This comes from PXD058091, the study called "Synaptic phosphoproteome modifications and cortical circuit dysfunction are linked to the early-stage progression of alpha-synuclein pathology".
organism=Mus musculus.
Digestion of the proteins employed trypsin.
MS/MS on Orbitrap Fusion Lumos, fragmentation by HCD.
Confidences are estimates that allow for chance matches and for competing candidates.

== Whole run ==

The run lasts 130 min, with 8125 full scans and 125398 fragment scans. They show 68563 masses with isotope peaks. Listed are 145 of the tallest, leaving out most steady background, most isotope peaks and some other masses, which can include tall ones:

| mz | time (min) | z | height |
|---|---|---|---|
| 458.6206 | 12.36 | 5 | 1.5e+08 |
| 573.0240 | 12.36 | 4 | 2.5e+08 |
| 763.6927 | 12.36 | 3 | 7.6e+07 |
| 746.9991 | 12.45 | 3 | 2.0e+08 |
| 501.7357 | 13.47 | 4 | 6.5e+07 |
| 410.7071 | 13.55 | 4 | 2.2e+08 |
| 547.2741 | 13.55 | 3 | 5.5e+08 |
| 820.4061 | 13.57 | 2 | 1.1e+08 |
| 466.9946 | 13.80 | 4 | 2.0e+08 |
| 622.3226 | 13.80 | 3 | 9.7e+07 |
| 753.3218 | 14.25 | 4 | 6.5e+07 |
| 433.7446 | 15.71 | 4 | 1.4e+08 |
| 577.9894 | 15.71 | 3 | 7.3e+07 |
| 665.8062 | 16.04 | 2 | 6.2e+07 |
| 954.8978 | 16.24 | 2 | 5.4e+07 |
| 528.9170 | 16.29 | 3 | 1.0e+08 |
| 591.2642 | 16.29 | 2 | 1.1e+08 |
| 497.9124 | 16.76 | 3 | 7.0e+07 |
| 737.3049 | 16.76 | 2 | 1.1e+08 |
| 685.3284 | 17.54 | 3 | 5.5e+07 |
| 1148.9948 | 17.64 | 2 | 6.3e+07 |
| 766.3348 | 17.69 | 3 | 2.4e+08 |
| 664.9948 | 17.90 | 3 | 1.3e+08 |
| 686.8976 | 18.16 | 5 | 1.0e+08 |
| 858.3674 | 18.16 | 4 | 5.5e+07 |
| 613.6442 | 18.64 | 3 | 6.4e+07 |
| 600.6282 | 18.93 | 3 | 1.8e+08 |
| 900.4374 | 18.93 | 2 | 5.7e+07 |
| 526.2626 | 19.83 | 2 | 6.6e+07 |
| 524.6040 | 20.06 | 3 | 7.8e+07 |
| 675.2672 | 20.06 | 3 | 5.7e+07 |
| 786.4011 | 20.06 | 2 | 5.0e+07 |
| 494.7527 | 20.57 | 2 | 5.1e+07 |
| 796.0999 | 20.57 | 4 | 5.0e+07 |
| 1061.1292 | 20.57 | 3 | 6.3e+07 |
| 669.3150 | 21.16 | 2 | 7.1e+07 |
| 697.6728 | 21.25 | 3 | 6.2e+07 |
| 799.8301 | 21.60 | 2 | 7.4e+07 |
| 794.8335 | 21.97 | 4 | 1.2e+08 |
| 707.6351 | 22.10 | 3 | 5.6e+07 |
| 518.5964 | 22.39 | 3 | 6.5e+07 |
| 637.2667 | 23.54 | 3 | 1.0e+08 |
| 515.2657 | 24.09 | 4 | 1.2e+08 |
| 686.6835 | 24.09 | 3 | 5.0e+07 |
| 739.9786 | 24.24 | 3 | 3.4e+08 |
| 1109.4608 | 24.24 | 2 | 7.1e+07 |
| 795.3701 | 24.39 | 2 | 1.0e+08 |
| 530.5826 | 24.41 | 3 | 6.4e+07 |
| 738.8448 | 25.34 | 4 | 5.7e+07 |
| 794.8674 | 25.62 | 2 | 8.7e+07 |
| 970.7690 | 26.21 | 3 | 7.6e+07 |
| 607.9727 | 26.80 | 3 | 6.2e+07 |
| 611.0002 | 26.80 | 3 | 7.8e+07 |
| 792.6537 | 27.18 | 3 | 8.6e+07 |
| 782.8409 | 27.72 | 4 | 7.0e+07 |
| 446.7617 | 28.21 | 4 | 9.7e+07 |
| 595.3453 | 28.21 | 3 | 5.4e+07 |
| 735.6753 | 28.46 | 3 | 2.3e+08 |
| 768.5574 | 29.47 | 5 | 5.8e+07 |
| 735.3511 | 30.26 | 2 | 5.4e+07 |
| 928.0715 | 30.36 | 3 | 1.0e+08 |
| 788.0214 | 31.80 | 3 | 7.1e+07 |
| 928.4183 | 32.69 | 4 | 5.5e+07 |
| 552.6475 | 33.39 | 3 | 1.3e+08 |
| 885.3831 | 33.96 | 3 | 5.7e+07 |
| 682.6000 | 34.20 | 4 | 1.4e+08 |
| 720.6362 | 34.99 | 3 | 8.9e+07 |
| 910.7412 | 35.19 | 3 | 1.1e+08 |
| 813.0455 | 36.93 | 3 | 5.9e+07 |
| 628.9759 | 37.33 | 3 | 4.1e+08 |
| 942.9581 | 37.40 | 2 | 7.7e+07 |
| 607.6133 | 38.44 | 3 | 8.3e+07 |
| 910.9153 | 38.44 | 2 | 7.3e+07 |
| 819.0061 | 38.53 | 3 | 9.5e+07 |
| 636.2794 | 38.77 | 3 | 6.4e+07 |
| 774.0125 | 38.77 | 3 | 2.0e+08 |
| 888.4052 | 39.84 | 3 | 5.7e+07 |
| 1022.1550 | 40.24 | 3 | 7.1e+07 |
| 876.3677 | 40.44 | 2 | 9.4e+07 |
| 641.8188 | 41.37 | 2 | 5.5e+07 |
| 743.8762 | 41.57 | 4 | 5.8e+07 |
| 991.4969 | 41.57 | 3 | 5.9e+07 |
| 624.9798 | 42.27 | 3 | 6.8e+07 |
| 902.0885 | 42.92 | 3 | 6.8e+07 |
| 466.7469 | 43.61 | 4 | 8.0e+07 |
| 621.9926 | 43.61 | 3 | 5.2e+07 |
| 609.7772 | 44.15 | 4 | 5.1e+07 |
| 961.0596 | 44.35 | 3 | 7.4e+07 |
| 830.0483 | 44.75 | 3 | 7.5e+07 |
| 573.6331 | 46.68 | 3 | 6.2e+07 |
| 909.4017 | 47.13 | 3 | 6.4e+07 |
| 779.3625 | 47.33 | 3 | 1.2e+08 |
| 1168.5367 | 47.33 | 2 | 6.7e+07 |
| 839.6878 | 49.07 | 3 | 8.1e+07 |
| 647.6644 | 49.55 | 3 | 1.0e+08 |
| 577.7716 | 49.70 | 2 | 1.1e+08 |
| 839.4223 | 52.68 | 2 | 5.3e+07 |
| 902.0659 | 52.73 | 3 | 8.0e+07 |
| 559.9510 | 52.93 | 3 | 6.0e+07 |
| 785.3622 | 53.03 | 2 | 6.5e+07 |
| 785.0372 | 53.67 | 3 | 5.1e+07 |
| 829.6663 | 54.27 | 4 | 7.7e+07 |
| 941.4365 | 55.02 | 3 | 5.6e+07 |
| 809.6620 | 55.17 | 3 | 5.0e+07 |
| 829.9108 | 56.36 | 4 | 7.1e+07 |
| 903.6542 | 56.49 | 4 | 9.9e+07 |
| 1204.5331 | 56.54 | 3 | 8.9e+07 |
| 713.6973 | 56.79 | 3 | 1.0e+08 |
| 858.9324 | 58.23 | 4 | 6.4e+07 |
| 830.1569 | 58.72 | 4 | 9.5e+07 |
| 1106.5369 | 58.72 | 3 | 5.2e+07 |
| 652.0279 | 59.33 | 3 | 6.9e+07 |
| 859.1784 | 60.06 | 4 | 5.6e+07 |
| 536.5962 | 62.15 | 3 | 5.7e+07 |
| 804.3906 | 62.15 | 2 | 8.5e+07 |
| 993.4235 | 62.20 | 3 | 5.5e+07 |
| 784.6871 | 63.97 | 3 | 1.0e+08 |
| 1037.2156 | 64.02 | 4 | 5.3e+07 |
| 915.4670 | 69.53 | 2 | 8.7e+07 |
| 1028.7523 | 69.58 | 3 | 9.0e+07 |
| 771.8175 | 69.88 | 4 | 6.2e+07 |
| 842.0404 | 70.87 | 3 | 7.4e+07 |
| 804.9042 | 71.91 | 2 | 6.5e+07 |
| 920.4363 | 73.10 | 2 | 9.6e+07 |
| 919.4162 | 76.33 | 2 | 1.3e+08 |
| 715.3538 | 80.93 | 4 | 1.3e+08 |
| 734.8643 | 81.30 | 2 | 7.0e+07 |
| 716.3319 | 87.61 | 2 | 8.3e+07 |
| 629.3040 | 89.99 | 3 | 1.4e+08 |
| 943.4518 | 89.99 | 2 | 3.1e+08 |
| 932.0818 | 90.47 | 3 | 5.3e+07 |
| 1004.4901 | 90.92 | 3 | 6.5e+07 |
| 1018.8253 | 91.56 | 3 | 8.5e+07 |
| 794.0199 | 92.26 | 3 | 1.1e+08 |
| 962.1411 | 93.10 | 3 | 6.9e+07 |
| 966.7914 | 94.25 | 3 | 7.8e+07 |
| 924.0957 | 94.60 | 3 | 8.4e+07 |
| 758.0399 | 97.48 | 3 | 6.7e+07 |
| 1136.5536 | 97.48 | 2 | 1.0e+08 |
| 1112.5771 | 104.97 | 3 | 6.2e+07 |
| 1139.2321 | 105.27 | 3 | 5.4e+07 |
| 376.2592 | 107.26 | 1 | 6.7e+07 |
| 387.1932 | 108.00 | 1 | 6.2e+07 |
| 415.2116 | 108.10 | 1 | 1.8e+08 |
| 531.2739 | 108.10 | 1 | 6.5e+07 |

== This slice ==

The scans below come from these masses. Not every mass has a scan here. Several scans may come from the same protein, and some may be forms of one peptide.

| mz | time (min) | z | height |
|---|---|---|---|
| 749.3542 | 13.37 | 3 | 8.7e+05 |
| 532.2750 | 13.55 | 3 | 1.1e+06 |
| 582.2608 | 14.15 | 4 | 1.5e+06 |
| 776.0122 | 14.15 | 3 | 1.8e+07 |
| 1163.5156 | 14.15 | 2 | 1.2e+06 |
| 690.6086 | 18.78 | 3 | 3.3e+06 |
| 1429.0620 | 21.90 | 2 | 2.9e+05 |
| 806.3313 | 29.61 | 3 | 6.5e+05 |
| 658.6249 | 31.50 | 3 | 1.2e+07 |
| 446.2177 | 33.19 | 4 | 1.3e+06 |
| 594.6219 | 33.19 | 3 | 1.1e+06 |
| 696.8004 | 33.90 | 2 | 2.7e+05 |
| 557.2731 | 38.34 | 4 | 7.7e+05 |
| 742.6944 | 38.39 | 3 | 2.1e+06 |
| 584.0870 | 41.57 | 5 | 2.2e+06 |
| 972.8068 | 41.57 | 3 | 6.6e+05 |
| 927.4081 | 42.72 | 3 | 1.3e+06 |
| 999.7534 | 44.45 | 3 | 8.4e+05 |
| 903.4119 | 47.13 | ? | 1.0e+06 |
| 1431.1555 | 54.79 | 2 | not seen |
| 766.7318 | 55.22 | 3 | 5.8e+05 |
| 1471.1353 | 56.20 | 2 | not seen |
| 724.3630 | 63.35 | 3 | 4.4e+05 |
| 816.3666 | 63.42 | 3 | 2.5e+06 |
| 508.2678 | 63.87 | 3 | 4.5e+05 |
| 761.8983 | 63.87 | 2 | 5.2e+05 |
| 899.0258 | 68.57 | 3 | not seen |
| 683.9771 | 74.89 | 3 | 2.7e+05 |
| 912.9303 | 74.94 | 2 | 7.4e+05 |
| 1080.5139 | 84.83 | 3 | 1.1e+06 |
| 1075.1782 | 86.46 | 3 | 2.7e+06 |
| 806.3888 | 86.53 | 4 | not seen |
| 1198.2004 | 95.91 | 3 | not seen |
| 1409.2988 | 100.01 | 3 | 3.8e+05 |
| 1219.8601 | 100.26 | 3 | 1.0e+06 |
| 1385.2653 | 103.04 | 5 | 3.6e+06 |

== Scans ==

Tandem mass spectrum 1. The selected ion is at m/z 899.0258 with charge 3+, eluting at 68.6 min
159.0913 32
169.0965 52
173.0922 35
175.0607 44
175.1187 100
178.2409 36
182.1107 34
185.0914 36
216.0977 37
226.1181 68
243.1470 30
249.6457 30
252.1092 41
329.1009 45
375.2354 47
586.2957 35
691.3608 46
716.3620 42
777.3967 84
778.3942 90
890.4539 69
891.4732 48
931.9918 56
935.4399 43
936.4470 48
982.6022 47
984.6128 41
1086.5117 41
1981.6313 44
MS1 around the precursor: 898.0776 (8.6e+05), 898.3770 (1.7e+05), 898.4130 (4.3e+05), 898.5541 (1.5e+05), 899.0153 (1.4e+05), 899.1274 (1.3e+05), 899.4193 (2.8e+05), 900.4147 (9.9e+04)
Possible sequences: not identified

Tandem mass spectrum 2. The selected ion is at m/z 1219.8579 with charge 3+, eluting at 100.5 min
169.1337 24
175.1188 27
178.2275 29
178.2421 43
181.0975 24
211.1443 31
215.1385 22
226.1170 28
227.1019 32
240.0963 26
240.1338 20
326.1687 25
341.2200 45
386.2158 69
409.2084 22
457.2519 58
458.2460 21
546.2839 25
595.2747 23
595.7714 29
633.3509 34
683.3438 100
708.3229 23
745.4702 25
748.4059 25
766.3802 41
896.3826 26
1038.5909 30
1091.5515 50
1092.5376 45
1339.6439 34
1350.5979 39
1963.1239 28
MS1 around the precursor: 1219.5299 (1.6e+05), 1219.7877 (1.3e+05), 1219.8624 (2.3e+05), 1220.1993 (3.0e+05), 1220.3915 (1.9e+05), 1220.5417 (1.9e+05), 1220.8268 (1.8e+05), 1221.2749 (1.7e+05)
Possible sequences:
1. LTYS(ph)QETC(cam)ENLQEMLGELFTPVET(ph)PEAPNR picked at isotope +1 0.35
2. LTYSQETC(cam)ENLQEMLGELFT(ph)PVET(ph)PEAPNR picked at isotope +1 0.20
3. LTYSQET(ph)C(cam)ENLQEMLGELFTPVET(ph)PEAPNR picked at isotope +1 0.15
4. LTY(ph)SQETC(cam)ENLQEMLGELFTPVET(ph)PEAPNR picked at isotope +1 0.15
5. another sequence or form 0.15
Localization is not certain.
From: Syntaxin-binding protein 5 (Stxbp5, Q8K400)
Labelled peaks for the leading candidate:
683.3438	y6+
386.2158	y3+
457.2519	y4+
1091.5515	y10-H3PO4+
766.3802	y7-H3PO4+
1339.6439	y12-H3PO4+
595.7714	y10++ isotope
175.1188	y1+
546.2839	y10-H3PO4++
326.1687	internal-PVE
595.2747	y10++
215.1385	b2+

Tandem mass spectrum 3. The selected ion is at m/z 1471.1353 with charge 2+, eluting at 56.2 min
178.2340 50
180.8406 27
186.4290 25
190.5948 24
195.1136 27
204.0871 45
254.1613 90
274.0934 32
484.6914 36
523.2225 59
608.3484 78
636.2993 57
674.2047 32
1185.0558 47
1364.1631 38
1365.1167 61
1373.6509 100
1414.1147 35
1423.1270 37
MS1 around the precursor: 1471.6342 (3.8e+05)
Possible sequences:
1. RPVSVS(ph)PSSSQEISENQY(ph)AVIC(cam)SEK 0.10
2. RPVSVS(ph)PSS(ph)SQEISENQYAVIC(cam)SEK 0.10
3. RPVSVS(ph)PSSS(ph)QEISENQYAVIC(cam)SEK 0.10
4. RPVSVS(ph)PS(ph)SSQEISENQYAVIC(cam)SEK 0.10
5. another sequence or form 0.60
Localization is not certain.
From: Syntaxin-binding protein 5 (Stxbp5, Q8K400), if the peptide is right
Labelled peaks for the leading candidate:
254.1613	b2+
608.3484	b6-H3PO4+
523.2225	y4+
636.2993	y5+

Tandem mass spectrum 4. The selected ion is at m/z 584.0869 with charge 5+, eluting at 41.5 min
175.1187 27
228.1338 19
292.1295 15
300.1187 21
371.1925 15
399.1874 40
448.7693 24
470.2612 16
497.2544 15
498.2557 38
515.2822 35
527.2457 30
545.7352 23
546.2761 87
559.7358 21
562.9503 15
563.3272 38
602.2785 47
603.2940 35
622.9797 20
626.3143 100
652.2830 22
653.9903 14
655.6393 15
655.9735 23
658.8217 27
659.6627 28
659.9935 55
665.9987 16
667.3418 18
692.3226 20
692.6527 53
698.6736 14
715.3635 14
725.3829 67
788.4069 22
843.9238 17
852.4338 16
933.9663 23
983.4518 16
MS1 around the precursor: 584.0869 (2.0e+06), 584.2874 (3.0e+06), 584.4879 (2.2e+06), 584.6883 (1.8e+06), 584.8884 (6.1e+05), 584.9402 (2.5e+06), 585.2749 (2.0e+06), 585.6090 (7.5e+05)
Possible sequences:
1. VPSDVQVVQYQELKPDHSHS(ph)PYKR 0.80
2. VPSDVQVVQYQELKPDHS(ph)HSPYKR 0.20
Localization is not certain.
From: Multiple C2 and transmembrane domain-containing protein 1 (Mctp1, E9PV86)
Labelled peaks for the leading candidate:
626.3143	b6+
725.3829	b7+
399.1874	b4+
563.3272	y4+
498.2557	b5+
603.2940	y10-H3PO4++
527.2457	internal-PSDVQ
175.1187	y1+
933.9663	y15-H3PO4++
655.9735	y15+++ isotope
652.2830	y10++
788.4069	y13-H3PO4++
300.1187	internal-PSD
228.1338	internal-VQ
667.3418	y11-H3PO4++
470.2612	a5+
852.4338	y14-H3PO4++
655.6393	y15+++
497.2544	y8-H3PO4++
371.1925	a4+
292.1295	internal-QY

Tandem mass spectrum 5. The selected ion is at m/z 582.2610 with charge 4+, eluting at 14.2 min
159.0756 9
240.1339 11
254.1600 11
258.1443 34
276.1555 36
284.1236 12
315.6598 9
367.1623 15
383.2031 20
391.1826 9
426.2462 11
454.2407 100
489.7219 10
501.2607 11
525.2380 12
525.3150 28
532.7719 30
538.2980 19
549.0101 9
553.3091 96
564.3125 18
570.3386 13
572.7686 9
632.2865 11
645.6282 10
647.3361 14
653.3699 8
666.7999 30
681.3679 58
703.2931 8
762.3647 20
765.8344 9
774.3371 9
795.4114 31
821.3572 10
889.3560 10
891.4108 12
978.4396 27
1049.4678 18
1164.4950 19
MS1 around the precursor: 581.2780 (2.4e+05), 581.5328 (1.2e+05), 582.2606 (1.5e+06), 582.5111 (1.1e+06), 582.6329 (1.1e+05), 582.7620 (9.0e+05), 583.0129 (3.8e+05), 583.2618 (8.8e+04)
Possible sequences:
1. RPEAVQNTS(ph)VDASEDQKDEK 0.90
2. RPEAVQNT(ph)SVDASEDQKDEK 0.05
Localization is not certain.
From: cGMP-dependent 3',5'-cyclic phosphodiesterase (Pde2a, Q922S4)
Labelled peaks for the leading candidate:
454.2407	b4+
553.3091	b5+
681.3679	b6+
276.1555	y2+
258.1443	y2-H2O+
795.4114	b7+
532.7719	b10-H3PO4++
666.7999	y12-H3PO4++
525.3150	a5+
978.4396	y8+
762.3647	y6+
383.2031	b3+
1164.4950	y10+
1049.4678	y9+
647.3361	y5+
891.4108	y7+
525.2380	y9++
426.2462	a4+
254.1600	b2+
632.2865	y11++
501.2607	y4-H2O+
489.7219	y8++
315.6598	y5-NH3++
391.1826	y3+
159.0756	internal-AS
653.3699	a6+

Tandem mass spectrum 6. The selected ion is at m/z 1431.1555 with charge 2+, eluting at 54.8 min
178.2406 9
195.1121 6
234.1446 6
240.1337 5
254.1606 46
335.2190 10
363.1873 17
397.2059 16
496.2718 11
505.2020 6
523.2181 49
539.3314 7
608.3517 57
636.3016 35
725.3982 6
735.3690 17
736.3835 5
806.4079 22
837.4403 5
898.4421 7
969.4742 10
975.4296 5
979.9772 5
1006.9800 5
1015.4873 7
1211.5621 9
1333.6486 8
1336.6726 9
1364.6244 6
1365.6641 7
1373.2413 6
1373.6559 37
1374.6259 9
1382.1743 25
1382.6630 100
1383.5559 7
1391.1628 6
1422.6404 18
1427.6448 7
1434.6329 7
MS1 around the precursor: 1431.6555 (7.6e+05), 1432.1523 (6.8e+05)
Possible sequences:
1. RPVSVS(ph)PSSSQEISENQYAVIC(cam)SEK 0.80
2. another sequence or form 0.20
From: Syntaxin-binding protein 5 (Stxbp5, Q8K400), if the peptide is right
Labelled peaks:
608.3517	b6-H3PO4+
523.2181	y4+
254.1606	b2+
636.3016	y5+
1382.1743	precursor-H3PO4++
806.4079	y7+
1422.6404	precursor-NH3++
363.1873	y3+
735.3690	y6+
969.4742	y8+
335.2190	b3-H2O+
1211.5621	y10+
1427.6448	y12+
539.3314	b5+
505.2020	y4-H2O+

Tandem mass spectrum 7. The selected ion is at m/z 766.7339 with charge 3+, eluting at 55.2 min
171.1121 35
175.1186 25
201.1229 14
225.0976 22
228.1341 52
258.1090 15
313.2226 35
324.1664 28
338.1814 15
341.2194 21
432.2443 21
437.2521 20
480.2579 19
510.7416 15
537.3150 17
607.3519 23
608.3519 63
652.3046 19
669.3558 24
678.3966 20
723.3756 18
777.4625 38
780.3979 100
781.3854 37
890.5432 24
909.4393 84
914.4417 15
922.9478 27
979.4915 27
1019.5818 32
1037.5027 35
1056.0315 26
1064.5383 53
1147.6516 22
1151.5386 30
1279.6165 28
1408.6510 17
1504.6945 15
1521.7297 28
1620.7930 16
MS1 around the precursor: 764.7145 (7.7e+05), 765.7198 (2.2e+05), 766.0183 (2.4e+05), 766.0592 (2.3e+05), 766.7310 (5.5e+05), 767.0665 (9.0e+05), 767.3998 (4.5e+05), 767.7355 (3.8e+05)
Possible sequences:
1. AVGLISHVLEQNQEGDAAYRK 0.99
From: Methylglutaconyl-CoA hydratase, mitochondrial (Auh, Q9JLZ3)
Labelled peaks:
780.3979	y7+
909.4393	y8+
608.3519	y5+
1064.5383	y19++
228.1341	b3+
777.4625	b8+
171.1121	b2+
1037.5027	y9+
313.2226	a4+
1019.5818	b10+
1151.5386	y10+
1521.7297	y13+
1279.6165	y11+
324.1664	internal-SHV
979.4915	y17++
922.9478	y16++
1056.0315	y19-NH3++
890.5432	b9+
1147.6516	b11+
225.0976	internal-SH
341.2194	b4+
437.2521	internal-ISHV
678.3966	b7+
723.3756	y6+
1408.6510	y12+
537.3150	y4+
1620.7930	y14+
1504.6945	y13-NH3+
914.4417	y16-NH3++
510.7416	y9-NH3++
338.1814	internal-ISH
258.1090	internal-EQ
201.1229	internal-IS

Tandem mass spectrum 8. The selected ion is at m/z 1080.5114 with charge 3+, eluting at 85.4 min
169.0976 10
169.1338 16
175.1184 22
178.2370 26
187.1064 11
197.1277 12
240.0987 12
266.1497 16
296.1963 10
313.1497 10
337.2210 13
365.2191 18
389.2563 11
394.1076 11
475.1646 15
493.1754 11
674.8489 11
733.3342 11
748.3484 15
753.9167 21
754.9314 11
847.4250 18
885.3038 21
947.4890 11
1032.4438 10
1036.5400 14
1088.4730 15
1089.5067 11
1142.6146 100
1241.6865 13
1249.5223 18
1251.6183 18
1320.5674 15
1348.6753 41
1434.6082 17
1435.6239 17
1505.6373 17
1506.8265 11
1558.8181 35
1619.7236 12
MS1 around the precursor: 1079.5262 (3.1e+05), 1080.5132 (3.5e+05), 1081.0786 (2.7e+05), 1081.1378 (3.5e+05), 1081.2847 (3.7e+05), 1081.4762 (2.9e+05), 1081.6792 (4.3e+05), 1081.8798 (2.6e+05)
Possible sequences:
1. M(ox)HSSVTQATQTS(ph)PEVPLPSQSANFLDITR picked at isotope +1 0.25
2. M(ox)HSS(ph)VTQATQTSPEVPLPSQSANFLDITR picked at isotope +1 0.10
3. M(ox)HS(ph)SVTQATQTSPEVPLPSQSANFLDITR picked at isotope +1 0.10
4. M(ox)HSSVT(ph)QATQTSPEVPLPSQSANFLDITR picked at isotope +1 0.05
5. another sequence or form 0.50
Localization is not certain.
From: Bridge-like lipid transfer protein family member 3B (Bltp3b, A2RSJ4), if the peptide is right
Labelled peaks for the leading candidate:
1348.6753	y12+
1558.8181	y14+
175.1184	y1+
1251.6183	y11+
1036.5400	y9+
389.2563	y3+
674.8489	y12++
313.1497	internal-PSQ

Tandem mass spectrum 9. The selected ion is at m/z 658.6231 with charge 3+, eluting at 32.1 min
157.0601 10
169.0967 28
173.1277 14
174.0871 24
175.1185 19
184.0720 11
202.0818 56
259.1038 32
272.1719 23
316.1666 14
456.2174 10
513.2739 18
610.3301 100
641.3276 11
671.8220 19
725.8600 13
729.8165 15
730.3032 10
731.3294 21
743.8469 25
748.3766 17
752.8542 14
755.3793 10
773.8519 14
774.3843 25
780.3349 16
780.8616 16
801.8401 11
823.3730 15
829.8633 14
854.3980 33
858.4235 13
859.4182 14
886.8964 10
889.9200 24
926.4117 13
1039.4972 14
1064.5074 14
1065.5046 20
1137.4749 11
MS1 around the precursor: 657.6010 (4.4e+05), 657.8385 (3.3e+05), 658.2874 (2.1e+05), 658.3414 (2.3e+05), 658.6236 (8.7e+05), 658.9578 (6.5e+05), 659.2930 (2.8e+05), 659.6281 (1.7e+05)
Possible sequences:
1. NSGLGSPSHLC(cam)SS(ph)PPGPSR 0.80
2. NSGLGSPSHLC(cam)S(ph)SPPGPSR 0.20
Localization is not certain.
From: RING finger protein unkempt homolog (Unk, Q8BL48)
Labelled peaks for the leading candidate:
610.3301	y6+
202.0818	b2+
259.1038	b3+
174.0871	a2+
175.1185	y1+
513.2739	y5+
729.8165	y13++
1039.4972	y10-H3PO4+
752.8542	y15-H3PO4++
926.4117	y9-H3PO4+
184.0720	b2-H2O+
1137.4749	y10+
801.8401	y15++
886.8964	y17++

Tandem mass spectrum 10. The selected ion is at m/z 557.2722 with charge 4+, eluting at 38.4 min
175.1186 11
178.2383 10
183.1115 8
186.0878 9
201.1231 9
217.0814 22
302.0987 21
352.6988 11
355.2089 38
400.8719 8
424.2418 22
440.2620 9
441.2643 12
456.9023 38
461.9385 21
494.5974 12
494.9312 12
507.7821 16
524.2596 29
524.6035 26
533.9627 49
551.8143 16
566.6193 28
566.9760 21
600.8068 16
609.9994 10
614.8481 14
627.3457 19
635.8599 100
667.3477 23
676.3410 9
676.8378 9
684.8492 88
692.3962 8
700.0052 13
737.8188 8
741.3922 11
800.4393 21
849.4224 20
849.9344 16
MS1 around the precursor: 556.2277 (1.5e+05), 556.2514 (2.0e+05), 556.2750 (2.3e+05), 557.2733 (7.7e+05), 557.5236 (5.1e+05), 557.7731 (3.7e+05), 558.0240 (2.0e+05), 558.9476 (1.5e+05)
Possible sequences:
1. GAGDEVSELPAPARS(ph)PPRSPR 0.85
2. another sequence or form 0.15
From: Voltage-dependent calcium channel beta subunit-associated regulatory protein (Cbarp, Q66L44)
Labelled peaks:
635.8599	y12-H3PO4++
684.8492	y12++
355.2089	y6++
456.9023	y12+++
566.6193	y15+++
217.0814	internal-SE
302.0987	internal-GDE
800.4393	y15-H3PO4++
849.4224	y15++
551.8143	y10-H3PO4++
600.8068	y10++
700.0052	y19+++
494.9312	y13+++ isotope
494.5974	y13+++
741.3922	y13++
175.1186	y1+
676.8378	y12-NH3++ isotope
676.3410	y12-NH3++
186.0878	b3+
400.8719	y10+++

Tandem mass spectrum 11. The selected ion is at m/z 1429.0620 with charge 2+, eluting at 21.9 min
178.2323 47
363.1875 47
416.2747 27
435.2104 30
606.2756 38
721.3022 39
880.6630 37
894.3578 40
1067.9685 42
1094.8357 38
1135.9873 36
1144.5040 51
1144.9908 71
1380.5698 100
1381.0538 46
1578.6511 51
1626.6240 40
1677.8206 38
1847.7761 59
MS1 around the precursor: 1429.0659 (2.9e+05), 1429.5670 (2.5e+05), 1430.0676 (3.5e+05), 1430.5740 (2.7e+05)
Possible sequences:
1. S(ph)GDETPGSEAPGDKAVEEQGDDQDSEK 0.35
2. SGDET(ph)PGSEAPGDKAVEEQGDDQDSEK 0.20
3. another sequence or form 0.45
Localization is not certain.
From: Heterogeneous nuclear ribonucleoprotein U-like protein 2 (Hnrnpul2, Q00PI9), if the peptide is right
Labelled peaks for the leading candidate:
1578.6511	b16+
1144.5040	y22++
363.1875	y3+
721.3022	y6+
606.2756	y5+
1135.9873	y22-NH3++

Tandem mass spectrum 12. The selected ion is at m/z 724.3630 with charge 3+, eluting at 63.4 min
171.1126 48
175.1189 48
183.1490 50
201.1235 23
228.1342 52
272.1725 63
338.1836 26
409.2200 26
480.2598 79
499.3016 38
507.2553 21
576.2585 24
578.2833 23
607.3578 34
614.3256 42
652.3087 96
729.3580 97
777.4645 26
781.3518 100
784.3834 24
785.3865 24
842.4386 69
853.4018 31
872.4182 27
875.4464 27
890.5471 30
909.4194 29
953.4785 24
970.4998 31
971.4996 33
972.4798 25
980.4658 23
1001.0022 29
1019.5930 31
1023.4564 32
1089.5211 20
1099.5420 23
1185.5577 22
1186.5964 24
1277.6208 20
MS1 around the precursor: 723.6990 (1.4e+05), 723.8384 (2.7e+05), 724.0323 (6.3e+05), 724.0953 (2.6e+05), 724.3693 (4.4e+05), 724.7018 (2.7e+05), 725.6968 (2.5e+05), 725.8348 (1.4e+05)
Against scan 7, the neutral mass is about 127.11 Da lighter. Shared peaks include scan 7's b2+, b3+, b8+, b9+ and b10+. Shifted by that mass, divided by the ion's charge: that scan's y19++ to 1001.0022 (y18++ here).
Possible sequences:
1. AVGLISHVLEQ(deam)NQEGDAAYR 0.75
2. AVGLISHVLEQN(deam)QEGDAAYR 0.15
3. AVGLISHVLEQNQEGDAAYR picked at isotope +1 0.10
From: Methylglutaconyl-CoA hydratase, mitochondrial (Auh, Q9JLZ3)
Labelled peaks for the leading candidate:
781.3518	y7+
652.3087	y6+
480.2598	y4+
228.1342	b3+
171.1126	b2+
175.1189	y1+
1023.4564	y9+
1019.5930	b10+
890.5471	b9+
909.4194	y8+
1001.0022	y18++
409.2200	y3+
777.4645	b8+
338.1836	y2+
972.4798	y17++
201.1235	internal-IS

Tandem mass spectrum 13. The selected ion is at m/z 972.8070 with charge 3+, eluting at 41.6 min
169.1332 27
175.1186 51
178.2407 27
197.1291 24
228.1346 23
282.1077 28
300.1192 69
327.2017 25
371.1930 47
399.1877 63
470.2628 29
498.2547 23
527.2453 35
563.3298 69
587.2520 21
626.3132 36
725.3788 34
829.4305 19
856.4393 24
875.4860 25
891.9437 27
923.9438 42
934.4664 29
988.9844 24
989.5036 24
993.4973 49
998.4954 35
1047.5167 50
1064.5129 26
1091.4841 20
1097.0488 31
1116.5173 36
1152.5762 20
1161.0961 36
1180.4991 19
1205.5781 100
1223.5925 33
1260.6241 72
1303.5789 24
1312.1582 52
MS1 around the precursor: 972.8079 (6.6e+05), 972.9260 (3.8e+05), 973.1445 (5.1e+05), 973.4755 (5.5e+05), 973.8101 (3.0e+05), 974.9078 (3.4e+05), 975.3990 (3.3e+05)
Possible sequences:
1. VPSDVQVVQYQELKPDHSHS(ph)PYKR 0.80
2. VPSDVQVVQYQELKPDHS(ph)HSPYKR 0.05
Localization is not certain.
From: Multiple C2 and transmembrane domain-containing protein 1 (Mctp1, E9PV86)
Labelled peaks for the leading candidate:
1205.5781	y10-H3PO4+
300.1192	internal-PSD
563.3298	y4+
399.1877	b4+
175.1186	y1+
1047.5167	y17-H3PO4++
993.4973	y8-H3PO4+
371.1930	a4+
1161.0961	y19-H3PO4++
626.3132	b6+
527.2453	internal-PSDVQ
725.3788	b7+
1097.0488	y18-H3PO4++
470.2628	a5+
282.1077	internal-PSD-H2O
169.1332	a2+
327.2017	internal-VQV
197.1291	b2+
856.4393	y7-H3PO4+
228.1346	internal-VQ
498.2547	b5+
1091.4841	y8+

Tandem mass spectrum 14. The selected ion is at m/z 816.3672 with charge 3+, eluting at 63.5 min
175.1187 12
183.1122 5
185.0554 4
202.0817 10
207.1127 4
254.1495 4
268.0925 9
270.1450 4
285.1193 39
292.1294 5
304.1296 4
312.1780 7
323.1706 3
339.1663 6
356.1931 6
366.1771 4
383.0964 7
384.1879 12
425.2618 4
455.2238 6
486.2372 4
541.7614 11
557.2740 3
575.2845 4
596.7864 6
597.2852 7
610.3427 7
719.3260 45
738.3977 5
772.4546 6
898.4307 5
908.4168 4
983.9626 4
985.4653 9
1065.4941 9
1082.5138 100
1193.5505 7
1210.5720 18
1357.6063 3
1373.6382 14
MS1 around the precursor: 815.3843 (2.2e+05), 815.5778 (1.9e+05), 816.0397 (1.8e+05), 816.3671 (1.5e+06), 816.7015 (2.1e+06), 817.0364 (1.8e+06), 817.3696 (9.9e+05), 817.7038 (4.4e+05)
Possible sequences:
1. SNT(ph)VASFSSLYQPSC(cam)QGQLHR 0.85
2. another sequence or form 0.15
From: Tuberin (Tsc2, Q61037)
Labelled peaks:
1082.5138	y9+
285.1193	b3-H3PO4+
1210.5720	y10+
1373.6382	y11+
175.1187	y1+
384.1879	b4-H3PO4+
541.7614	y9++
202.0817	b2+
985.4653	y8+
1065.4941	y9-NH3+
610.3427	y5+
383.0964	b3+
1193.5505	y10-NH3+
597.2852	y10-H2O++ isotope
312.1780	y2+
596.7864	y10-H2O++
455.2238	b5-H3PO4+
292.1294	internal-YQ
738.3977	y6+
898.4307	y7+
185.0554	b2-NH3+
425.2618	y3+

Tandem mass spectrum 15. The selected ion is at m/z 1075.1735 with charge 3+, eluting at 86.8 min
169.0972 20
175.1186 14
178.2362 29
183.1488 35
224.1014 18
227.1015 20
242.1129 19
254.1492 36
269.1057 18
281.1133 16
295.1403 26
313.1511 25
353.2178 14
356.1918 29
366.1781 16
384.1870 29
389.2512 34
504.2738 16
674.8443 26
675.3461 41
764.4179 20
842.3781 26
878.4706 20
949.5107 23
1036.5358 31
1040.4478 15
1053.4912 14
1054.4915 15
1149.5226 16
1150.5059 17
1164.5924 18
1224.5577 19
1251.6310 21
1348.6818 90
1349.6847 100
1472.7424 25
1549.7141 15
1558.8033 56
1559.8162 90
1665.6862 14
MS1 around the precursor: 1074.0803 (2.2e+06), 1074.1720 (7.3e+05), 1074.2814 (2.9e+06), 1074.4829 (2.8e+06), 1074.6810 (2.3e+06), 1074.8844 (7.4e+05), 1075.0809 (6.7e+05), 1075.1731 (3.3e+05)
Possible sequences:
1. MHSSVTQATQTS(ph)PEVPLPSQSANFLDITR picked at isotope +1 0.60
2. MHSSVTQATQT(ph)SPEVPLPSQSANFLDITR picked at isotope +1 0.10
3. MHSSVTQAT(ph)QTSPEVPLPSQSANFLDITR picked at isotope +1 0.10
4. another sequence or form 0.20
Localization is not certain.
From: Bridge-like lipid transfer protein family member 3B (Bltp3b, A2RSJ4), if the peptide is right
Labelled peaks for the leading candidate:
1349.6847	y12+ isotope
1348.6818	y12+
1559.8162	y14+ isotope
1558.8033	y14+
675.3461	y12++ isotope
389.2512	y3+
1036.5358	y9+
295.1403	internal-PSQ-H2O
842.3781	b8+
674.8443	y12++
313.1511	internal-PSQ
949.5107	y8+
1251.6310	y11+
878.4706	y7+
764.4179	y6+
1164.5924	y10+
269.1057	b2+
504.2738	y4+
175.1186	y1+

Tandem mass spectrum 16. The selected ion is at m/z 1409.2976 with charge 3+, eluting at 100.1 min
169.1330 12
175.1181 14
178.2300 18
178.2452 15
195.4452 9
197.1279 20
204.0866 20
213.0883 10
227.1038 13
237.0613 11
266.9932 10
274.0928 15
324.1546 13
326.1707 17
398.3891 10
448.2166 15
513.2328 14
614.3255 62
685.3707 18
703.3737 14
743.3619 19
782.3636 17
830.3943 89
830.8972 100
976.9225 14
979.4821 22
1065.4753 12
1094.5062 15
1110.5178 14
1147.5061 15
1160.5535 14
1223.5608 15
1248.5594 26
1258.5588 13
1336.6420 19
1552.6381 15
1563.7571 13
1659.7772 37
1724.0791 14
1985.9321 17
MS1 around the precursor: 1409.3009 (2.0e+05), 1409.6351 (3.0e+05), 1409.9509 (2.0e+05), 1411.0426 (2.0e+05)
Possible sequences:
1. S(ph)VSWADSAMVLEEGSPGETQVPVEPPELEDFEAALGTDR picked at isotope +1 0.25
2. SVS(ph)WADSAMVLEEGSPGETQVPVEPPELEDFEAALGTDR picked at isotope +1 0.15
3. SVSWADS(ph)AMVLEEGSPGETQVPVEPPELEDFEAALGTDR picked at isotope +1 0.10
4. S(ph)VSWADSAMVLEEGSPGETQ(deam)VPVEPPELEDFEAALGTDR 0.05
5. another sequence or form 0.45
From: Tuberin (Tsc2, Q61037), if the peptide is right
Labelled peaks for the leading candidate:
830.8972	y15++ isotope
830.3943	y15++
614.3255	y6-H2O+
1659.7772	y15+
979.4821	y9+
197.1279	internal-VP
1336.6420	y12+
685.3707	y7-H2O+
326.1707	internal-PVE
1094.5062	y10+
1223.5608	y11+
448.2166	y4+
175.1181	y1+
513.2328	internal-PGETQ
703.3737	y7+
1258.5588	b12-H3PO4+
227.1038	internal-EP
324.1546	internal-EPP
169.1330	internal-VP-CO

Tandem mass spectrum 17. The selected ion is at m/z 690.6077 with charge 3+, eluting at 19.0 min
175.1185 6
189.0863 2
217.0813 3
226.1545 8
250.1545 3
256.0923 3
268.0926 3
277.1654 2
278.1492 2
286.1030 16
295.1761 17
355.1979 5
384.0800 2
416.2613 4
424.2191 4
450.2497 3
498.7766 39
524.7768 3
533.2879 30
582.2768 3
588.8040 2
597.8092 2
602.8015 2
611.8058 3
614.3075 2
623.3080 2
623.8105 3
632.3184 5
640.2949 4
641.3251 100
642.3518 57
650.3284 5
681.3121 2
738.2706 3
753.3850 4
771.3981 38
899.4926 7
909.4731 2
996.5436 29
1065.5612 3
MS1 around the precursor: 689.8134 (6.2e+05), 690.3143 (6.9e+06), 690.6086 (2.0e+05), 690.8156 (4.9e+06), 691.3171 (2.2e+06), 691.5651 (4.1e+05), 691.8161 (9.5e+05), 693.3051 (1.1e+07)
Possible sequences: no confident match

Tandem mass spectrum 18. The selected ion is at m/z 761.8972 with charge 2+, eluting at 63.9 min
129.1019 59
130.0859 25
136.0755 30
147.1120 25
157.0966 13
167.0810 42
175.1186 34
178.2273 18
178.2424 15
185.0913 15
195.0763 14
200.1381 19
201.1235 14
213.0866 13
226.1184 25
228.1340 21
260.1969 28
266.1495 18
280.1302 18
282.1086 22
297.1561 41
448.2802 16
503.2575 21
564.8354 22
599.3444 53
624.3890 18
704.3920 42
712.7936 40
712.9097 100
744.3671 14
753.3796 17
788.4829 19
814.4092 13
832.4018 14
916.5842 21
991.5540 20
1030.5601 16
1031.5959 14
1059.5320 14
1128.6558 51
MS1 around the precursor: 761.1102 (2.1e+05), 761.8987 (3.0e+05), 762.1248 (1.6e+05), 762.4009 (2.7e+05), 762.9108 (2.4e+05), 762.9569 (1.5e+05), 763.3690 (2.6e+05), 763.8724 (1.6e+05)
Possible sequences:
1. NLS(ph)PDKINLSTLK 0.99
From: Bridge-like lipid transfer protein family member 3B (Bltp3b, A2RSJ4)
Labelled peaks:
712.9097	precursor-H3PO4++
129.1019	y1-H2O+
599.3444	y11-H3PO4++
1128.6558	y10+
297.1561	b3-H3PO4+
260.1969	y2+
130.0859	y1-NH3+
147.1120	y1+
564.8354	y10++
228.1340	b2+
916.5842	y8+
788.4829	y7+
200.1381	a2+
753.3796	precursor-NH3++
448.2802	y4+
185.0913	internal-PD-CO
201.1235	internal-LS
1031.5959	y9+
213.0866	internal-PD

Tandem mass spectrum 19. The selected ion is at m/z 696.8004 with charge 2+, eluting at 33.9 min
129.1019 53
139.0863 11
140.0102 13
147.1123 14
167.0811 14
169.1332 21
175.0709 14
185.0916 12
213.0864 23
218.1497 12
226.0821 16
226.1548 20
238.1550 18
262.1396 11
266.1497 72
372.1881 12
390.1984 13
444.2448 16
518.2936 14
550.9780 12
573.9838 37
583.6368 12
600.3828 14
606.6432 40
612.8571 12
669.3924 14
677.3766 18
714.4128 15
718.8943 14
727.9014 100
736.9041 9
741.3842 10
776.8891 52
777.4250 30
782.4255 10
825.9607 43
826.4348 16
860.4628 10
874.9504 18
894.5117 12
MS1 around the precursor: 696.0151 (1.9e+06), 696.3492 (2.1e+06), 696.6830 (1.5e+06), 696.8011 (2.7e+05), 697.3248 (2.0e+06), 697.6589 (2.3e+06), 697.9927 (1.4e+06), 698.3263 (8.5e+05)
Possible sequences:
1. GAS(ph)SSS(ph)GVVVQVR 0.15
2. GASSS(ph)S(ph)GVVVQVR 0.15
3. GASS(ph)S(ph)SGVVVQVR 0.10
4. GASS(ph)SS(ph)GVVVQVR 0.10
5. another sequence or form 0.50
Localization is not certain.
From: Protein stum homolog (Stum, Q0VBF8), if the peptide is right
Labelled peaks for the leading candidate:
600.3828	y5+

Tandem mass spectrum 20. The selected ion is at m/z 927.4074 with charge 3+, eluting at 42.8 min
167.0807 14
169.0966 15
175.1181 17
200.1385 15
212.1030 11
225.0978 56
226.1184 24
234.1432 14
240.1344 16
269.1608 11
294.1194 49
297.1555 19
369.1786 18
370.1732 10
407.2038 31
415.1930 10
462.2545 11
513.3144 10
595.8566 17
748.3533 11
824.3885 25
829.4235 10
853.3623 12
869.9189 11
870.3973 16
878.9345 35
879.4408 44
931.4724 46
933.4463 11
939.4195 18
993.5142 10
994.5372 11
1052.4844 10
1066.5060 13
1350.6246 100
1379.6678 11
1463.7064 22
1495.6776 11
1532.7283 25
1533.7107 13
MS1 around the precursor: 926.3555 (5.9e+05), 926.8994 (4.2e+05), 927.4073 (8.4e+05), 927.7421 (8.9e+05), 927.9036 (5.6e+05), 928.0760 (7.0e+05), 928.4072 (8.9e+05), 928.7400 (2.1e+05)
Possible sequences:
1. AAGGSAPAAESC(cam)PSAPAGAST(ph)PTGVDDLSK 0.35
2. AAGGSAPAAESC(cam)PSAPAGAS(ph)TPTGVDDLSK 0.20
3. another sequence or form 0.45
Localization is not certain.
From: Coiled-coil domain-containing protein 85A (Ccdc85a, Q5SP85), if the peptide is right
Labelled peaks for the leading candidate:
931.4724	y9+
870.3973	b11+
234.1432	y2+
462.2545	y4+
1495.6776	y15+
415.1930	b6+

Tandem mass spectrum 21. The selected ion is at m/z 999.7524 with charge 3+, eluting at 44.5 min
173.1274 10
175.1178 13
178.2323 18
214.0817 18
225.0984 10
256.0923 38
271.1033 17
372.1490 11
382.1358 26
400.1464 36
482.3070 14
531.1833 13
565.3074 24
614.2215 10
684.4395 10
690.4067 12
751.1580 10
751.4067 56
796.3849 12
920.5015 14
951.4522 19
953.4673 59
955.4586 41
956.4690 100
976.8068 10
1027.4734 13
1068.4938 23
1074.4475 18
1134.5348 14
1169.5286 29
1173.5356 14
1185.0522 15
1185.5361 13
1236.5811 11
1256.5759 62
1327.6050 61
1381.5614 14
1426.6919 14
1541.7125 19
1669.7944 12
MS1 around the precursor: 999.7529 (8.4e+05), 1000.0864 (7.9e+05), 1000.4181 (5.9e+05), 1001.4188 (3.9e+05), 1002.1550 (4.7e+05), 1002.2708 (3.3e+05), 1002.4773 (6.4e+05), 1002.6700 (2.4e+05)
Possible sequences:
1. SGS(ph)GEMTSEGSHTKDVASTDSDSVLNYR 0.50
2. S(ph)GSGEMTSEGSHTKDVASTDSDSVLNYR 0.45
Localization is not certain.
From: Bridge-like lipid transfer protein family member 3B (Bltp3b, A2RSJ4)
Labelled peaks for the leading candidate:
1256.5759	y11+
1327.6050	y12+
953.4673	y8+
751.4067	y6+
400.1464	b5-H3PO4+
1169.5286	y10+
565.3074	y4+
1068.4938	y9+
1541.7125	y14+
214.0817	b3-H3PO4+
271.1033	b4-H3PO4+
1185.0522	y22++
1134.5348	y21++
1426.6919	y13+
175.1178	y1+
531.1833	b6-H3PO4+
1669.7944	y15+
225.0984	internal-SH

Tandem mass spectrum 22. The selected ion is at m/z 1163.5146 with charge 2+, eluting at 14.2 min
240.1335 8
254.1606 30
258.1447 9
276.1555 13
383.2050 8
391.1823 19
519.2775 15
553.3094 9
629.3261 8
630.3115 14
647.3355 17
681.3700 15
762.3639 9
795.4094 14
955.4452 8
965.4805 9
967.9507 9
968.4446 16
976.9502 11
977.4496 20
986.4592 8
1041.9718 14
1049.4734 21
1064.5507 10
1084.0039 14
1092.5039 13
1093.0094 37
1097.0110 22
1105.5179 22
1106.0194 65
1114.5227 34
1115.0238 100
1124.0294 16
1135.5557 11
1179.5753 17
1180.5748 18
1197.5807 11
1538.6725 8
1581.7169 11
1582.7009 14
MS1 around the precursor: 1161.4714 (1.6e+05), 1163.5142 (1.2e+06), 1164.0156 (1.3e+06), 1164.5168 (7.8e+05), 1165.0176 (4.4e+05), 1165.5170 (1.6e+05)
Same neutral mass as scan 5, at another charge and at about the same time. The peaks in common include that scan's b5+, b6+, b7+, y2+, y3+, y5+, y6+ and y9+.
Possible sequences:
1. RPEAVQNTS(ph)VDASEDQKDEK 0.60
2. RPEAVQNT(ph)SVDASEDQKDEK 0.40
Localization is not certain.
From: cGMP-dependent 3',5'-cyclic phosphodiesterase (Pde2a, Q922S4)
Labelled peaks for the leading candidate:
1114.5227	precursor-H3PO4++
254.1606	b2+
1049.4734	y9+
977.4496	b18-H3PO4++ isotope
391.1823	y3+
1180.5748	b11-H3PO4+ isotope
1179.5753	b11-H3PO4+
647.3355	y5+
519.2775	y4+
681.3700	b6+
795.4094	b7+
630.3115	y5-NH3+
276.1555	y2+
1581.7169	b15-H3PO4+
976.9502	b18-H3PO4++
1064.5507	b10-H3PO4+
965.4805	b9-H3PO4+
553.3094	b5+
762.3639	y6+
258.1447	y2-H2O+
629.3261	y5-H2O+
383.2050	b3+

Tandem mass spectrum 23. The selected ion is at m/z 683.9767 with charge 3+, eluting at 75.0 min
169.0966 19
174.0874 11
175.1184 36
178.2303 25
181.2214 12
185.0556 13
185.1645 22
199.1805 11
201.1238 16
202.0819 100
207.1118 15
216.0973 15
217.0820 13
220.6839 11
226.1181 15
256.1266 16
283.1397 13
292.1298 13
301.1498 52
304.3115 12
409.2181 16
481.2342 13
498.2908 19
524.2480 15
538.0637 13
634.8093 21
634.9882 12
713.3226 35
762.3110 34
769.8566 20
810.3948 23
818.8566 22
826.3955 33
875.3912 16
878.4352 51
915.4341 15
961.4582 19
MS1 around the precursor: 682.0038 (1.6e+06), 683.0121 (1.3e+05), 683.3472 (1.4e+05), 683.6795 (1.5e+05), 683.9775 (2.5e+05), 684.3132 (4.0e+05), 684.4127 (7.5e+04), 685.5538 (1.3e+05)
Possible sequences:
1. SNVLLSFDDT(ph)PEKDSFR 0.90
2. SNVLLS(ph)FDDTPEKDSFR 0.10
Localization is not certain.
From: Tuberin (Tsc2, Q61037)
Labelled peaks for the leading candidate:
202.0819	b2+
301.1498	b3+
878.4352	y7+
175.1184	y1+
713.3226	y12-H3PO4++
762.3110	y12++
826.3955	y14-H3PO4++
769.8566	y13-H3PO4++
409.2181	y3+
875.3912	y14++
201.1238	internal-LS
524.2480	y4+
283.1397	b3-H2O+
481.2342	y8-H3PO4++
185.0556	b2-NH3+
174.0874	a2+

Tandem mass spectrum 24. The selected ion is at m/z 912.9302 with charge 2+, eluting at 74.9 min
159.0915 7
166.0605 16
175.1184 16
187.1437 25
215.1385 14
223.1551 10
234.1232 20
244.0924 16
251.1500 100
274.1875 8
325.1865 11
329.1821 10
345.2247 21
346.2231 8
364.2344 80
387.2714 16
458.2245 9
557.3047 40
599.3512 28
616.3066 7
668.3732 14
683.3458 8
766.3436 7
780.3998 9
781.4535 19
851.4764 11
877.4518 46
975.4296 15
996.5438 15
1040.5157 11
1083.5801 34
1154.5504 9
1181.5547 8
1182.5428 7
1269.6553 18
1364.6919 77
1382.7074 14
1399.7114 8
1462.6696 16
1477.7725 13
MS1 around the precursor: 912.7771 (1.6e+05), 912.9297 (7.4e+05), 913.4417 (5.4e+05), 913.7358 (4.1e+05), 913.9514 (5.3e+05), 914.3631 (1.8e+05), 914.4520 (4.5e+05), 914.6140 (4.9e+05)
Possible sequences:
1. TLNEWSSQIS(ph)PDLVR 0.99
From: Glutamate--cysteine ligase regulatory subunit (Gclm, O09172)
Labelled peaks:
1083.5801	y10-H3PO4+
599.3512	y5+
187.1437	a2+
781.4535	y7-H3PO4+
1269.6553	y11-H3PO4+
175.1184	y1+
387.2714	y3+
996.5438	y9-H3PO4+
215.1385	b2+
668.3732	y6-H3PO4+
329.1821	b3+
458.2245	b4+
1181.5547	y10+
274.1875	y2+
766.3436	y6+
159.0915	imm. W

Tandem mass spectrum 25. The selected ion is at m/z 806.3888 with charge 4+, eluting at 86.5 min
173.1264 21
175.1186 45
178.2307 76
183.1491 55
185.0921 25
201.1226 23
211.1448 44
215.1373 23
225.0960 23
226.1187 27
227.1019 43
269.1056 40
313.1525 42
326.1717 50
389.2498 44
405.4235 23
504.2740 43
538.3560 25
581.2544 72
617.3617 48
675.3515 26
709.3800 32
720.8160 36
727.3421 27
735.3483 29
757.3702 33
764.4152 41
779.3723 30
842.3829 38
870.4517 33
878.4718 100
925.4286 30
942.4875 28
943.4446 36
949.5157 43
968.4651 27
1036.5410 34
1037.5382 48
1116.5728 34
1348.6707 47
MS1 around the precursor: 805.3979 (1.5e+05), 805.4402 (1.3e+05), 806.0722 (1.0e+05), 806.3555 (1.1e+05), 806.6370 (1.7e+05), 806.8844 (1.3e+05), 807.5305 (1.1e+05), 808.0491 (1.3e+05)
Possible sequences:
1. MHSSVTQATQTS(ph)PEVPLPSQSANFLDITR 0.75
2. MHSSVTQATQT(ph)SPEVPLPSQSANFLDITR 0.05
3. another sequence or form 0.20
Localization is not certain.
From: Bridge-like lipid transfer protein family member 3B (Bltp3b, A2RSJ4)
Labelled peaks for the leading candidate:
878.4718	y7+
326.1717	internal-PEV
617.3617	y5+
1348.6707	y12+
175.1186	y1+
389.2498	y3+
504.2740	y4+
949.5157	y8+
313.1525	internal-PSQ
269.1056	b2+
842.3829	b8+
1036.5410	y9+
925.4286	b9-H2O+
942.4875	y17++

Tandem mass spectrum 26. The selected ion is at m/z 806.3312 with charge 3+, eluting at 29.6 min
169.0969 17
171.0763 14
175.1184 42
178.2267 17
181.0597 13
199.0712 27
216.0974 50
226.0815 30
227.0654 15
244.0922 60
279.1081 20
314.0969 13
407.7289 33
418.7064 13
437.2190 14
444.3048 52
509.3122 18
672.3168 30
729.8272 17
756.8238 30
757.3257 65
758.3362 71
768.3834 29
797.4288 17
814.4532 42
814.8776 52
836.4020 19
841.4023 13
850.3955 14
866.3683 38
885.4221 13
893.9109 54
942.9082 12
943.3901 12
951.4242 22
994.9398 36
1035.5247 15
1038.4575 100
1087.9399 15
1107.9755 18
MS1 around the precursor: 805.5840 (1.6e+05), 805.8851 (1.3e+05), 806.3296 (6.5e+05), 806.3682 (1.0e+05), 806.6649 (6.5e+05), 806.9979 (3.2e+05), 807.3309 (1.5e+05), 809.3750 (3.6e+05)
Possible sequences:
1. NESSDSALGDS(ph)ESEDTGPDIRR 0.55
2. NESSDSALGDSES(ph)EDTGPDIRR 0.45
Localization is not certain.
From: Folliculin-interacting protein 1 (Fnip1, Q68FD7)
Labelled peaks for the leading candidate:
1038.4575	y20-H3PO4++
758.3362	y14-H3PO4++
244.0922	b2+
893.9109	y17-H3PO4++
814.8776	y15-H3PO4++
444.3048	y3+
216.0974	a2+
814.4532	y7+
175.1184	y1+
994.9398	y19-H3PO4++
407.7289	y7++
226.0815	b2-H2O+
672.3168	y12-H3PO4++
951.4242	y18-H3PO4++
729.8272	y13-H3PO4++
797.4288	y7-NH3+
227.0654	b2-NH3+
850.3955	y16-H3PO4++
314.0969	b3-NH3+
942.9082	y17++

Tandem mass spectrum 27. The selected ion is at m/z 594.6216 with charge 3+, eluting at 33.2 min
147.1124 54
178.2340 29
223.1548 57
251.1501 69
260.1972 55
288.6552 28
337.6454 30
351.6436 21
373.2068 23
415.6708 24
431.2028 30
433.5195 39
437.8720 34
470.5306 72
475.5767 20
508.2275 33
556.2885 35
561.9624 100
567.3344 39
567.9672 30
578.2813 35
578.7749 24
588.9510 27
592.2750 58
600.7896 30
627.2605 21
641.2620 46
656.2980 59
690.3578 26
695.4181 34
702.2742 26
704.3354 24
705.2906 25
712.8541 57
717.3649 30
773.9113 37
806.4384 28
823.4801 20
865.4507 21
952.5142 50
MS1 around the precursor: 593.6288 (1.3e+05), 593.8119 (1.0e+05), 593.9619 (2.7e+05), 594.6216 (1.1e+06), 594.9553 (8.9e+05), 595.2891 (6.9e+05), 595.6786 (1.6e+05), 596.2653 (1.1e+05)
Possible sequences:
1. HIS(ph)FHQEQGHQLLK 0.99
From: Thiopurine S-methyltransferase (Tpmt, O55060)
Labelled peaks:
561.9624	precursor-H3PO4+++
251.1501	b2+
656.2980	b11-H3PO4++
592.2750	b10-H3PO4++
223.1548	a2+
712.8541	b12-H3PO4++
260.1972	y2+
147.1124	y1+
952.5142	y8+
641.2620	b10++
773.9113	y13-H3PO4++
695.4181	y6+
431.2028	b7-H3PO4++
717.3649	y12-H3PO4++
588.9510	precursor-NH3+++
702.2742	b5+
705.2906	b11++
415.6708	b6++
351.6436	b5++
823.4801	y7+

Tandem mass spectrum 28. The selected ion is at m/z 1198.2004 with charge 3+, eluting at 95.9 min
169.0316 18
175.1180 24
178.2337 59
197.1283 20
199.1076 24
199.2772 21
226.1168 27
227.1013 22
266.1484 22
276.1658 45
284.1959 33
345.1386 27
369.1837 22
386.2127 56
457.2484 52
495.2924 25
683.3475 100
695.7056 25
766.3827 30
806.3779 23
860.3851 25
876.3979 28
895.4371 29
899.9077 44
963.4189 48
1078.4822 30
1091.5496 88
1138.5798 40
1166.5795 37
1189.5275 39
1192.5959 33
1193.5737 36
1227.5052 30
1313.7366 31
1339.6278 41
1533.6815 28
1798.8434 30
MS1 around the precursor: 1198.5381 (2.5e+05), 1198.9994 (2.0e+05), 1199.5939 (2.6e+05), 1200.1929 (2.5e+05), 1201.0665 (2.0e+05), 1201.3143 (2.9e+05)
Possible sequences:
1. LTYSQETC(cam)ENLQEM(ox)LGELFTPVET(ph)PEAPNR 0.90
From: Syntaxin-binding protein 5 (Stxbp5, Q8K400)
Labelled peaks:
683.3475	y6+
1091.5496	y10-H3PO4+
386.2127	y3+
457.2484	y4+
1189.5275	y10+
1192.5959	y11-H3PO4+
766.3827	y7-H3PO4+
895.4371	y8-H3PO4+
1533.6815	y13-NH3+
345.1386	internal-SQE
860.3851	y15-NH3++
175.1180	y1+
199.1076	internal-TP
227.1013	internal-PE
369.1837	y3-NH3+
197.1283	b2-H2O+

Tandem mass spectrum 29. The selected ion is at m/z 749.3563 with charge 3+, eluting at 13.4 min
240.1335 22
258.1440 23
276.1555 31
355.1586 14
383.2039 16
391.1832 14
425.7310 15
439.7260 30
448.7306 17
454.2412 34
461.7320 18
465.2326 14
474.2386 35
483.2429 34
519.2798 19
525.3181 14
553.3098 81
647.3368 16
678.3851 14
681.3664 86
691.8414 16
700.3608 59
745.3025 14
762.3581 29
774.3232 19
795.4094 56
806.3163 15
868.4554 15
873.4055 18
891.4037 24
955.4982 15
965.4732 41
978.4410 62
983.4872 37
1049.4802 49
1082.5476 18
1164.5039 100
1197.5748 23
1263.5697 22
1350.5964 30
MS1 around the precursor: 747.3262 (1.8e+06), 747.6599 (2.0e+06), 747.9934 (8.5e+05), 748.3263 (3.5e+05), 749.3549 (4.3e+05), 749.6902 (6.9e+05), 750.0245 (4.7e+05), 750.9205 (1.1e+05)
Compared with scan 5, this peptide measures about 79.97 Da lighter. Shared peaks include scan 5's y2+, y3+, y5+, y6+, y7+, y8+, y9+ and y10+.
Possible sequences:
1. RPEAVQNTSVDASEDQKDEK 0.99
From: cGMP-dependent 3',5'-cyclic phosphodiesterase (Pde2a, Q922S4)
Labelled peaks:
1164.5039	y10+
681.3664	b6+
553.3098	b5+
978.4410	y8+
795.4094	b7+
1049.4802	y9+
965.4732	b9-H2O+
983.4872	b9+
454.2412	b4+
483.2429	b9-H2O++
276.1555	y2+
439.7260	b8-H2O++
1350.5964	y12+
762.3581	y6+
891.4037	y7+
1197.5748	b11+
258.1440	y2-H2O+
1263.5697	y11+
519.2798	y4+
1082.5476	b10+
873.4055	y7-H2O+
448.7306	b8++
383.2039	b3+
647.3368	y5+
955.4982	a9+
525.3181	a5+
391.1832	y3+

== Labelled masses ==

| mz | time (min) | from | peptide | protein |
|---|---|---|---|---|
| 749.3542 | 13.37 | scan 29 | RPEAVQNTSVDASEDQKDEK | Pde2a |
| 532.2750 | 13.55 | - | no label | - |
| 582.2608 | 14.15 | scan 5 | RPEAVQNTS(ph)VDASEDQKDEK (site uncertain) | Pde2a |
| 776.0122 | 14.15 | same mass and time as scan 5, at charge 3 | RPEAVQNTS(ph)VDASEDQKDEK (site uncertain) | Pde2a |
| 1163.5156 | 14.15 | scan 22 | RPEAVQNTS(ph)VDASEDQKDEK (site uncertain) | Pde2a |
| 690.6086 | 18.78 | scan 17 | no label | - |
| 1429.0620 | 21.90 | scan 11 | S(ph)GDETPGSEAPGDKAVEEQGDDQDSEK (only a guess) | Hnrnpul2, if the peptide is right |
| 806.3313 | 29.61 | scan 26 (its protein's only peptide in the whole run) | NESSDSALGDS(ph)ESEDTGPDIRR (site uncertain) | Fnip1 (rests on one peptide) |
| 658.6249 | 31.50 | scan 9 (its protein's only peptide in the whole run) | NSGLGSPSHLC(cam)SS(ph)PPGPSR (site uncertain) | Unk (rests on one peptide) |
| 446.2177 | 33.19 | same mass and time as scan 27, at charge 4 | HIS(ph)FHQEQGHQLLK | Tpmt |
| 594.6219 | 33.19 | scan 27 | HIS(ph)FHQEQGHQLLK | Tpmt |
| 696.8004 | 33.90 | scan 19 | GAS(ph)SSS(ph)GVVVQVR (only a guess) | Stum, if the peptide is right |
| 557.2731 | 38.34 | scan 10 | GAGDEVSELPAPARS(ph)PPRSPR | Cbarp |
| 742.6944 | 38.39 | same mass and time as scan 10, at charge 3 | GAGDEVSELPAPARS(ph)PPRSPR | Cbarp |
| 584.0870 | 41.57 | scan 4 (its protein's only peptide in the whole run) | VPSDVQVVQYQELKPDHSHS(ph)PYKR (site uncertain) | Mctp1 (rests on one peptide) |
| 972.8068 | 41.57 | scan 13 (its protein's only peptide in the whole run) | VPSDVQVVQYQELKPDHSHS(ph)PYKR (site uncertain) | Mctp1 (rests on one peptide) |
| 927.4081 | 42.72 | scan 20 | AAGGSAPAAESC(cam)PSAPAGAST(ph)PTGVDDLSK (only a guess) | Ccdc85a, if the peptide is right |
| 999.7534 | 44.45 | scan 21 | SGS(ph)GEMTSEGSHTKDVASTDSDSVLNYR (site uncertain) | Bltp3b |
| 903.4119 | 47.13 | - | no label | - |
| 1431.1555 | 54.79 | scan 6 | RPVSVS(ph)PSSSQEISENQYAVIC(cam)SEK (uncertain) | Stxbp5, if the peptide is right |
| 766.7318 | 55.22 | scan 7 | AVGLISHVLEQNQEGDAAYRK | Auh |
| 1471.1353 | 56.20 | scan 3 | RPVSVS(ph)PSSSQEISENQY(ph)AVIC(cam)SEK (only a guess) | Stxbp5, if the peptide is right |
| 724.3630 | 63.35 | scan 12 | AVGLISHVLEQ(deam)NQEGDAAYR (modification uncertain) | Auh |
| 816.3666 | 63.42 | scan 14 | SNT(ph)VASFSSLYQPSC(cam)QGQLHR | Tsc2 |
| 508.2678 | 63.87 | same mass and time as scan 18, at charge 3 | NLS(ph)PDKINLSTLK | Bltp3b |
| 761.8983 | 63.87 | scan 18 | NLS(ph)PDKINLSTLK | Bltp3b |
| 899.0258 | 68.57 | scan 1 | no label | - |
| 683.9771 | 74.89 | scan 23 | SNVLLSFDDT(ph)PEKDSFR (site uncertain) | Tsc2 |
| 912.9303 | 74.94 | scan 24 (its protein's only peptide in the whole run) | TLNEWSSQIS(ph)PDLVR | Gclm (rests on one peptide) |
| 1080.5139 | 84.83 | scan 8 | M(ox)HSSVTQATQTS(ph)PEVPLPSQSANFLDITR picked at isotope +1 (only a guess) | Bltp3b, if the peptide is right |
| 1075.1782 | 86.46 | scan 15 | MHSSVTQATQTS(ph)PEVPLPSQSANFLDITR picked at isotope +1 (uncertain) | Bltp3b, if the peptide is right |
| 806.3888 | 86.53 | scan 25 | MHSSVTQATQTS(ph)PEVPLPSQSANFLDITR (site uncertain) | Bltp3b |
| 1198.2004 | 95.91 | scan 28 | LTYSQETC(cam)ENLQEM(ox)LGELFTPVET(ph)PEAPNR | Stxbp5 |
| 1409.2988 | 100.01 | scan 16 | S(ph)VSWADSAMVLEEGSPGETQVPVEPPELEDFEAALGTDR picked at isotope +1 (only a guess) | Tsc2, if the peptide is right |
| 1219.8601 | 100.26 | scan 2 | LTYS(ph)QETC(cam)ENLQEMLGELFTPVET(ph)PEAPNR picked at isotope +1 (site uncertain) | Stxbp5 |
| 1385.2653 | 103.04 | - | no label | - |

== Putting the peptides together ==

- Scans 7 and 12: 2 peptides of Methylglutaconyl-CoA hydratase, mitochondrial (Auh, Q9JLZ3). These scans cover residues 225-245 of its 314 residues.
- Scans 14 and 23: 2 peptides of Tuberin (Tsc2, Q61037). These scans cover residues 918-934 and 1268-1288 of its 1814 residues. Scan 16 may belong here too.
- Scans 18, 21 and 25: 3 peptides of Bridge-like lipid transfer protein family member 3B (Bltp3b, A2RSJ4). These scans cover residues 19-31, 986-1013 and 1389-1417 of its 1457 residues. Scans 8 and 15 may belong here too.